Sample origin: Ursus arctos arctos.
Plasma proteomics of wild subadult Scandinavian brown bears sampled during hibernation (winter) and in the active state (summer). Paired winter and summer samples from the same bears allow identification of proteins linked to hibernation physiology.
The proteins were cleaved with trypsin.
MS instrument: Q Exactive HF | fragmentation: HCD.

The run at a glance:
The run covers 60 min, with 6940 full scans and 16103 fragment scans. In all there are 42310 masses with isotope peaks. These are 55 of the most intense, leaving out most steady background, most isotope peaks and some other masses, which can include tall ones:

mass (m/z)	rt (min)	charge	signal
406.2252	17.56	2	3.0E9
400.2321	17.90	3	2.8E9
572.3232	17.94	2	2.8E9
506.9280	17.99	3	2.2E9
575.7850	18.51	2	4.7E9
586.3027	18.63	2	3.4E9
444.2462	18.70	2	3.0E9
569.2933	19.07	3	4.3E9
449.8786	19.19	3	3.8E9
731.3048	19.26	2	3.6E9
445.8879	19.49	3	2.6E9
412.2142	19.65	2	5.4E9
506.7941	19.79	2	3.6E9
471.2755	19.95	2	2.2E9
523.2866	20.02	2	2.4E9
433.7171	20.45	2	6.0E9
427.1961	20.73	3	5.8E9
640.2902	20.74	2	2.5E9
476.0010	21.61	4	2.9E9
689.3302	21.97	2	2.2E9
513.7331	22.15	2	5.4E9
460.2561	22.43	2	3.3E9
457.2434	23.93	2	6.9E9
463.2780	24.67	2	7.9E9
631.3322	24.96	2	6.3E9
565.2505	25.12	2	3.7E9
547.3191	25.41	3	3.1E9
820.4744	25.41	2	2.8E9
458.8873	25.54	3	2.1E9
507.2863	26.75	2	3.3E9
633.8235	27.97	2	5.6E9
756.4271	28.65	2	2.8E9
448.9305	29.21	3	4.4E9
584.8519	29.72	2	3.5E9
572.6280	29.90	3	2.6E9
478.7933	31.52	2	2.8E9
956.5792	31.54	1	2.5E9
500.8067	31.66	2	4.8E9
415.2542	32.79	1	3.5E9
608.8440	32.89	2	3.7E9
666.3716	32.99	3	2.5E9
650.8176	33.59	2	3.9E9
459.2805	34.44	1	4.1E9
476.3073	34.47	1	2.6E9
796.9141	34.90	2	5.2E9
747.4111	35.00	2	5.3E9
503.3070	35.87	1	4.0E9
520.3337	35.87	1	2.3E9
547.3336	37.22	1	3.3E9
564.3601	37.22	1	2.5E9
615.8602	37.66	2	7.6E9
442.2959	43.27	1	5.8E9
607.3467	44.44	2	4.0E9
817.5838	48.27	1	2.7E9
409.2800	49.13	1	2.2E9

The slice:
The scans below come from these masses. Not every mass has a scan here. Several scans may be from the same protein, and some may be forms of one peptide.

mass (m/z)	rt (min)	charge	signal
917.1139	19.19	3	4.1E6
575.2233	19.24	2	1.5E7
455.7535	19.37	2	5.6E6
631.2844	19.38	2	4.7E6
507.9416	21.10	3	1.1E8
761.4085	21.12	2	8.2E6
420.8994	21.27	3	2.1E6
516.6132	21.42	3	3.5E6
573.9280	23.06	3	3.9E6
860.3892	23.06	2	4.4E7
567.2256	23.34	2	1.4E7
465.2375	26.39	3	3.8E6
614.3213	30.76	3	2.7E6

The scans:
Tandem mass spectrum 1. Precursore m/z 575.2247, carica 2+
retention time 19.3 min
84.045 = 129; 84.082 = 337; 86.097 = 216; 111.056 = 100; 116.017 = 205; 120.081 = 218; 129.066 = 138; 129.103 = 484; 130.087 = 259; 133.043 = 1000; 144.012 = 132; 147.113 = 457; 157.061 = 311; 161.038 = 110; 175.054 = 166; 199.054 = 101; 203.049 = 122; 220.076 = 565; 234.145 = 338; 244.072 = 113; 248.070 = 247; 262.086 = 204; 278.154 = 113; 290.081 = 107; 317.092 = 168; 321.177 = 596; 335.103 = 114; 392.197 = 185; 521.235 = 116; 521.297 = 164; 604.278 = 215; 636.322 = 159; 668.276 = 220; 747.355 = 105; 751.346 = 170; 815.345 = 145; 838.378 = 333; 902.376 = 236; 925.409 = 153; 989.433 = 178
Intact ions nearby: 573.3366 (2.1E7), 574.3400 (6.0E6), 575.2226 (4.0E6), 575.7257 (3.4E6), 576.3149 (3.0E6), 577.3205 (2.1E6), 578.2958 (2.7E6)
Best match: C[+57.0215]SSFM[+15.9949]ENMK (very high, 99%)
Fragment matches:
mz,ion
84.045,immonium E-H2O
84.082,immonium K-NH3
120.081,immonium F
129.103,y1-H2O
130.087,y1-NH3
133.043,a1
147.113,y1
220.076,a2
248.070,b2
278.154,y2
317.092,b3-H2O
335.103,b3
392.197,y3
521.235,y4
604.278,y5-CH4SO
668.276,y5
751.346,y6-CH4SO
815.345,y6
838.378,y7-CH4SO
902.376,y7
925.409,y8-CH4SO

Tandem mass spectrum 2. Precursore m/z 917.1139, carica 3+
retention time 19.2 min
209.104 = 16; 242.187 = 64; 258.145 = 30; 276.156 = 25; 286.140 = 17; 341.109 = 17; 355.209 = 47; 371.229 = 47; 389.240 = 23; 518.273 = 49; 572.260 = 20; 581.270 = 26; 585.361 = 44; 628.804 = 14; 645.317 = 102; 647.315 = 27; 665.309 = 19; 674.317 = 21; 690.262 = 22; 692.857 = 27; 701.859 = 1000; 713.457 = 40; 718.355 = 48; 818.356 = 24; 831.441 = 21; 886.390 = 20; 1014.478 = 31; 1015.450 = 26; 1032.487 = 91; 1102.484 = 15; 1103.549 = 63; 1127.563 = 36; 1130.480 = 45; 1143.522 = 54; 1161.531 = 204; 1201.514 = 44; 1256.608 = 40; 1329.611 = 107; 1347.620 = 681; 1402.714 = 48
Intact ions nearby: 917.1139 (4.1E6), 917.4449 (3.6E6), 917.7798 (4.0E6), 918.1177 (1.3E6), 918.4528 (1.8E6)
Best match: not identified

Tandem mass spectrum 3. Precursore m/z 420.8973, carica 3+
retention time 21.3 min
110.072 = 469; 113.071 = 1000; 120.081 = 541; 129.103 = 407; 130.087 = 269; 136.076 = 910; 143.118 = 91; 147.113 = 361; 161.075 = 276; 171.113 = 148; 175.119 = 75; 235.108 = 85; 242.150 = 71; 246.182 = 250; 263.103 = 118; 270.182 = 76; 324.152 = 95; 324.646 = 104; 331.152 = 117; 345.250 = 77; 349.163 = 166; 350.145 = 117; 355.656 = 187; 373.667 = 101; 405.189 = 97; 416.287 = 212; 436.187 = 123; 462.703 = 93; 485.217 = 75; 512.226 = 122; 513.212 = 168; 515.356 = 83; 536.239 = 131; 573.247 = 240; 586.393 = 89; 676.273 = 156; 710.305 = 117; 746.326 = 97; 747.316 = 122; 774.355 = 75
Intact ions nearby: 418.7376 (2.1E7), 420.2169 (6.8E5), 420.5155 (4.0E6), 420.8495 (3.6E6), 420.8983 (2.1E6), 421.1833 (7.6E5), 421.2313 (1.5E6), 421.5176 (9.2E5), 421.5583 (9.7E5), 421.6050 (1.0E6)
Best match: QT[-18.0106]HYYAVAVVK (moderate, 70%); or other (very low, 30%)
Fragment matches:
mz,ion
110.072,immonium H
129.103,y1-H2O
130.087,y1-NH3
136.076,immonium Y
143.118,int AV-CO
147.113,y1
171.113,int AV
235.108,int YA
242.150,int AVA
246.182,y2
270.182,int VAV
331.152,b3-H2O
345.250,y3
349.163,b3
373.667,b6++
416.287,y4
512.226,b4
515.356,y5
586.393,y6
746.326,b6

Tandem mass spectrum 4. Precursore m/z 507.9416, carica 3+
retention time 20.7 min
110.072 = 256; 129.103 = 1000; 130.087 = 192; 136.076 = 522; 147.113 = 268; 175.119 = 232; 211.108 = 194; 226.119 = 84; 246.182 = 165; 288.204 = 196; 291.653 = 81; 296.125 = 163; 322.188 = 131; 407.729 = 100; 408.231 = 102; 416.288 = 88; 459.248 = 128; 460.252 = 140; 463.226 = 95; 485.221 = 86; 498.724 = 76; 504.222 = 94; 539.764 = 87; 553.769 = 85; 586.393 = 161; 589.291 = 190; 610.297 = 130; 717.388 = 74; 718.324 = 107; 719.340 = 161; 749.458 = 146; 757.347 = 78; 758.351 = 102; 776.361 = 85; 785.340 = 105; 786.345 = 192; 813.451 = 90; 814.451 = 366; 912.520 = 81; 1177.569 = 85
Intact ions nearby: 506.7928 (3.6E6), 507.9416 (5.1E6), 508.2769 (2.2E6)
Best match: DKQTHYYAVAVVK (very high, 99%)
Fragment matches:
mz,ion
110.072,immonium H
129.103,y1-H2O
130.087,y1-NH3
136.076,immonium Y
147.113,y1
226.119,b2-H2O
246.182,y2
416.288,y4
553.769,b9++
586.393,y6
589.291,b10++
610.297,b5
749.458,y7
912.520,y8
1177.569,b10

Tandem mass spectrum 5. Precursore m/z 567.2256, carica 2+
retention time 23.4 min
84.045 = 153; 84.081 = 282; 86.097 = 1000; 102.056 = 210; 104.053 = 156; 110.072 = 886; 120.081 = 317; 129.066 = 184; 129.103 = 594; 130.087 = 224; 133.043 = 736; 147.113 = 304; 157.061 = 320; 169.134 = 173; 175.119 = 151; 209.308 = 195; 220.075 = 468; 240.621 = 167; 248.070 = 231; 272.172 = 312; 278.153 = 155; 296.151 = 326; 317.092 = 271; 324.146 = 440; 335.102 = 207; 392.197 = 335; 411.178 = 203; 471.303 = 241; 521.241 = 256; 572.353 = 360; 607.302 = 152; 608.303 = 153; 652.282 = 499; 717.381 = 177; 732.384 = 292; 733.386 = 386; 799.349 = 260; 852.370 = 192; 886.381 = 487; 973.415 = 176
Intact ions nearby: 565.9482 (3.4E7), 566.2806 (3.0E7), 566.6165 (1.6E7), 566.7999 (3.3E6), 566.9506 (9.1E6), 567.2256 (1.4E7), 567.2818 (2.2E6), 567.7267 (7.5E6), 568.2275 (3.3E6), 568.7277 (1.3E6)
Compared with scan 1, this peptide measures about 16.00 Da lighter. Shared peaks include that scan's b2, b3, y1, y2, y3 and y4. Moved by the same mass: scan 1's y5 to 652.282, y6 to 799.349, y7 to 886.381.
Best match: C[+57.0215]SSFMENMK (very high, 99%)
Fragment matches:
mz,ion
84.045,immonium E-H2O
84.081,immonium K-NH3
102.056,immonium E
104.053,immonium M
120.081,immonium F
129.103,y1-H2O
130.087,y1-NH3
133.043,a1
147.113,y1
220.075,a2
248.070,b2
278.153,y2
317.092,b3-H2O
335.102,b3
392.197,y3
521.241,y4
652.282,y5
799.349,y6
886.381,y7
973.415,y8

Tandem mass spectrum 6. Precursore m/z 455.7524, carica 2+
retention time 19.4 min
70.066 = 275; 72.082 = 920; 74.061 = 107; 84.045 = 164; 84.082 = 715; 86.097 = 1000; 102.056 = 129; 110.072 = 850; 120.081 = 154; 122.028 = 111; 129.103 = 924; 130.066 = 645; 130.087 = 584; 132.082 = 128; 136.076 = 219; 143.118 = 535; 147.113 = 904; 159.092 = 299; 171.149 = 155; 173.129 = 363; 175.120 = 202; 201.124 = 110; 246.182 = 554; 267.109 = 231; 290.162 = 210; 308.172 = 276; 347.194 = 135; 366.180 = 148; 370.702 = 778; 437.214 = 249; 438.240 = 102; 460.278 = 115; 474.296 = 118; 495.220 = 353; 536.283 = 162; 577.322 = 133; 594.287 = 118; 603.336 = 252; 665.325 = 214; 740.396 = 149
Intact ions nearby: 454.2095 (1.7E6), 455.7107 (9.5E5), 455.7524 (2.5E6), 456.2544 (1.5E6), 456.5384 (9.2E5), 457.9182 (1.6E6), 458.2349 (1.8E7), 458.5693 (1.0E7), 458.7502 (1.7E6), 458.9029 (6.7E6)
Best match: GLHEVEVK (very high, 99%)
Fragment matches:
mz,ion
72.082,immonium V
84.045,immonium E-H2O
84.082,immonium K-NH3
86.097,immonium L/I
102.056,immonium E
110.072,immonium H
129.103,y1-H2O
130.087,y1-NH3
143.118,a2
147.113,y1
246.182,y2
267.109,int HE
290.162,b3-H2O
308.172,b3
366.180,int HEV
370.702,y6++
437.214,b4
474.296,y4
495.220,int HEVE
536.283,b5
603.336,y5
665.325,b6
740.396,y6

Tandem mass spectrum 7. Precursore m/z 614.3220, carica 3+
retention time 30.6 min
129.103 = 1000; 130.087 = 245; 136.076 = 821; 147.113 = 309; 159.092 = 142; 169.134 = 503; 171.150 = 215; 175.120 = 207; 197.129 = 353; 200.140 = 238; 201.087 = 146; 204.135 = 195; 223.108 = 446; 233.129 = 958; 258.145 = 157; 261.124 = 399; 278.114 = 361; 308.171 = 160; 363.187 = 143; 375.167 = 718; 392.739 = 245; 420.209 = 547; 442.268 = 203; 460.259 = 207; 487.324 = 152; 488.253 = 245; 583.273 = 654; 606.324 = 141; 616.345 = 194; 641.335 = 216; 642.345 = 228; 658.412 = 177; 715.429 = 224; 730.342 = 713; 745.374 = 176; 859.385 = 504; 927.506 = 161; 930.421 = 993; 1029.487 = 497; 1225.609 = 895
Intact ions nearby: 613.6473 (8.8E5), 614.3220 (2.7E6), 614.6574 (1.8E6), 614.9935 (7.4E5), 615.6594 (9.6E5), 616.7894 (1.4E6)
Best match: PYNLKPVVAEFYGSEK (very high, 99%)
Fragment matches:
mz,ion
129.103,y1-H2O
130.087,y1-NH3
136.076,immonium Y
147.113,y1
169.134,int PV-CO
197.129,int PV
201.087,int AE
233.129,a2
258.145,y2-H2O
261.124,b2
278.114,int YN
363.187,y3
375.167,b3
420.209,y4
460.259,a4
488.253,b4
583.273,y5
616.345,b5
730.342,y6
859.385,y7
930.421,y8
1029.487,y9
1225.609,y11

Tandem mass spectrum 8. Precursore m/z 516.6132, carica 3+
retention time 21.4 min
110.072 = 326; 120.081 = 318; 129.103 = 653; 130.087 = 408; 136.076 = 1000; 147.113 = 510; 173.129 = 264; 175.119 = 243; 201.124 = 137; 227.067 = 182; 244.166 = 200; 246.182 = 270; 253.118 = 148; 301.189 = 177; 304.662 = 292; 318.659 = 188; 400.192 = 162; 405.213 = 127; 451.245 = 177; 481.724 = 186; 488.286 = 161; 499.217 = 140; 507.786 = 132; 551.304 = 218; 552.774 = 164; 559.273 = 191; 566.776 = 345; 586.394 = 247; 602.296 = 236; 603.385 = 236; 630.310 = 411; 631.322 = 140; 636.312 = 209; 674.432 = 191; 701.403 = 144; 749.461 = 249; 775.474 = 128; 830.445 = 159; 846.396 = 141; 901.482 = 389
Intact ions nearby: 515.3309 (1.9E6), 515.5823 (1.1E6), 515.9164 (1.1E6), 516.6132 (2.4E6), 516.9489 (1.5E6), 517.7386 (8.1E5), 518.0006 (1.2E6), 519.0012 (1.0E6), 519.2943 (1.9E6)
Against scan 4, the neutral mass is about 26.01 Da heavier. The peaks in common include that scan's y1, y2, y6 and y7. Shifted by that mass, divided by the ion's charge: scan 4's b5 to 636.312, b9++ to 566.776, b10++ to 602.296.
Best match: [+26.0157]-DKQTHYYAVAVVK (moderate, 65%); or other (very low, 35%)
Fragment matches:
mz,ion
110.072,immonium H
129.103,y1-H2O
130.087,y1-NH3
136.076,immonium Y
147.113,y1
173.129,y3++
246.182,y2
253.118,b2-NH3
318.659,b5++
400.192,b6++
405.213,int YAVA
481.724,b7++
566.776,b9++
586.394,y6
602.296,b10++
636.312,b5
749.461,y7

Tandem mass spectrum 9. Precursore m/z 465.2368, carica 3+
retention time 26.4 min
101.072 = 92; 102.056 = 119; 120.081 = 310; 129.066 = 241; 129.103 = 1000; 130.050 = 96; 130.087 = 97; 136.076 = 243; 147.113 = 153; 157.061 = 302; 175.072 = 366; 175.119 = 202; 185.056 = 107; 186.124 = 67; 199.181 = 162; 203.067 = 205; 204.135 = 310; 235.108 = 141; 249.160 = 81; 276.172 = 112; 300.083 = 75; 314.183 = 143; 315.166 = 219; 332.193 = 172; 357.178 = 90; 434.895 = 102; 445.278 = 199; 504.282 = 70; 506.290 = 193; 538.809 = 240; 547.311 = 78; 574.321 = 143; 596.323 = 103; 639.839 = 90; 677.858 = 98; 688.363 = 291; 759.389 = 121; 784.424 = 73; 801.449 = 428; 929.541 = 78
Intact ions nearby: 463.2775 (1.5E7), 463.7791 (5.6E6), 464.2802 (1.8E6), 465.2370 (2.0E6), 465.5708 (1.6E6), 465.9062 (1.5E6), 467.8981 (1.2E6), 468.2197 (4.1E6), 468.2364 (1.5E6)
Best match: N[+0.9840]SDFKLNELQGK (very high, 99%)
Fragment matches:
mz,ion
101.072,immonium Q
102.056,immonium E
120.081,immonium F
129.103,y1-H2O
130.087,y1-NH3
147.113,y1
175.072,a2
185.056,b2-H2O
186.124,y2-H2O
203.067,b2
204.135,y2
276.172,int FK
300.083,b3-H2O
314.183,y3-H2O
315.166,y3-NH3
332.193,y3
357.178,int LNE
445.278,y4
504.282,int DFKL
538.809,y9++
574.321,y5
596.323,y10++
639.839,y11++
688.363,y6
784.424,y7-NH3
801.449,y7
929.541,y8

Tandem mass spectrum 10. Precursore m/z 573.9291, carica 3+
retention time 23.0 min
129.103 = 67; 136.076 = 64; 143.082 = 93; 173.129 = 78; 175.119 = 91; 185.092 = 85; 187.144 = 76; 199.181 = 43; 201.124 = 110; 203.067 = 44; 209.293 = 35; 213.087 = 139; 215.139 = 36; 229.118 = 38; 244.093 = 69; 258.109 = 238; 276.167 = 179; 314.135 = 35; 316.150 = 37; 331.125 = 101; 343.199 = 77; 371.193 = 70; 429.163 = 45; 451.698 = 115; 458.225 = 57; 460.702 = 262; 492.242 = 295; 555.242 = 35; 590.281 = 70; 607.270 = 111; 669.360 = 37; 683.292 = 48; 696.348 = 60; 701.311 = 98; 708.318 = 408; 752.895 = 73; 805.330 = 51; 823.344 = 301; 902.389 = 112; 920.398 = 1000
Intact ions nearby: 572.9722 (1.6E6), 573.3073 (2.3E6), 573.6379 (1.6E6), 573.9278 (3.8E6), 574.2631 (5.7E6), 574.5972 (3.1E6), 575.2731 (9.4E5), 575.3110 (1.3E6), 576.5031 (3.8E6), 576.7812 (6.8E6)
Best match: AADLSDQVPDTDSETR (very high, 99%)
Fragment matches:
mz,ion
143.082,b2
173.129,int LS-CO
175.119,y1
185.092,int PD-CO
201.124,int LS
203.067,int SD
213.087,int PD
229.118,int DL
244.093,int DQ
258.109,b3
276.167,y2
314.135,int PDT
316.150,int DLS
331.125,int SDQ
343.199,a4
371.193,b4
429.163,int PDTD
451.698,y8-H2O++
458.225,b5
460.702,y8++
492.242,y4
555.242,b6-H2O
607.270,y5
701.311,b7
708.318,y6
805.330,y7-H2O
823.344,y7
902.389,y8-H2O
920.398,y8

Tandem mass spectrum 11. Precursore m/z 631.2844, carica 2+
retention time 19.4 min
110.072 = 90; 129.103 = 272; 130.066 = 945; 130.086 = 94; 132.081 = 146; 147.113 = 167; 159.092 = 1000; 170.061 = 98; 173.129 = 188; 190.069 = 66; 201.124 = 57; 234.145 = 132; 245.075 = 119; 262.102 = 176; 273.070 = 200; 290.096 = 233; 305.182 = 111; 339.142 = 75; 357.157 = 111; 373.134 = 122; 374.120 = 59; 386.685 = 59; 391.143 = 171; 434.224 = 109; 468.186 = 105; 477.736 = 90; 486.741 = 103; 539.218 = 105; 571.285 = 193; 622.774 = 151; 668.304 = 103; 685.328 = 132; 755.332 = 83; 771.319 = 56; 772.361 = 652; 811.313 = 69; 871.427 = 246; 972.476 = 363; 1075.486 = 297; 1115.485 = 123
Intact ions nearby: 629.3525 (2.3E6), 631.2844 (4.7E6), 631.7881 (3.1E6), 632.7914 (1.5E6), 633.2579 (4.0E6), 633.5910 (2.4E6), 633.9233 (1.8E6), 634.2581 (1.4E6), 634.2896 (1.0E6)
Best match: WCTVSNHEASK (very high, 99%)
Fragment matches:
mz,ion
110.072,immonium H
129.103,y1-H2O
130.086,y1-NH3
147.113,y1
159.092,immonium W
173.129,int TV-CO
201.124,int TV
234.145,y2
262.102,a2
290.096,b2
305.182,y3
339.142,int SNH
373.134,b3-H2O
386.685,y7++
391.143,b3
434.224,y4
468.186,int SNHE
477.736,y9-H2O++
486.741,y9++
571.285,y5
622.774,p-NH3++
668.304,y6-NH3
685.328,y6
755.332,y7-NH3
772.361,y7
811.313,b7-NH3
871.427,y8
972.476,y9
1075.486,y10

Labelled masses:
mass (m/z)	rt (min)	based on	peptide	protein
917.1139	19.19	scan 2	unassigned	-
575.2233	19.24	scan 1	C[+57.0215]SSFM[+15.9949]ENMK	Serotransferrin (A0A452RUE7)
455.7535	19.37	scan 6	GLHEVEVK	Complement C3 (A0A8M1FPW0)
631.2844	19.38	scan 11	WCTVSNHEASK	Serotransferrin (A0A452RUE7)
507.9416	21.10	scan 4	DKQTHYYAVAVVK	Serotransferrin (A0A452RUE7)
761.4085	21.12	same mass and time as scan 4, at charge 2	DKQTHYYAVAVVK	Serotransferrin (A0A452RUE7)
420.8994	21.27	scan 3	QT[-18.0106]HYYAVAVVK (uncertain)	Serotransferrin (A0A452RUE7), if the peptide is right
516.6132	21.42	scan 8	[+26.0157]-DKQTHYYAVAVVK (uncertain)	Serotransferrin (A0A452RUE7), if the peptide is right
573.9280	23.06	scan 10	AADLSDQVPDTDSETR	Complement C3 (A0A8M1FPW0)
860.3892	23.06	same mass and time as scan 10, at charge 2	AADLSDQVPDTDSETR	Complement C3 (A0A8M1FPW0)
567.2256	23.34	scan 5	C[+57.0215]SSFMENMK	Serotransferrin (A0A452RUE7)
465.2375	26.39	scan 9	N[+0.9840]SDFKLNELQGK	Serotransferrin (A0A452RUE7)
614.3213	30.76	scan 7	PYNLKPVVAEFYGSEK	Serotransferrin (A0A452RUE7)

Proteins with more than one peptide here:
- Scans 1, 4, 5, 7, 9 and 11: 5 peptides of Serotransferrin (TF, A0A452RUE7, Ursus americanus). These scans cover residues 28-47, 93-121 and 123-134 of its 709 residues. Scans 3 and 8 may belong here too.
- Scans 6 and 10: 2 peptides of Complement C3 (C3, A0A8M1FPW0, Ursus maritimus). These scans cover residues 907-914 and 965-980 of its 1663 residues.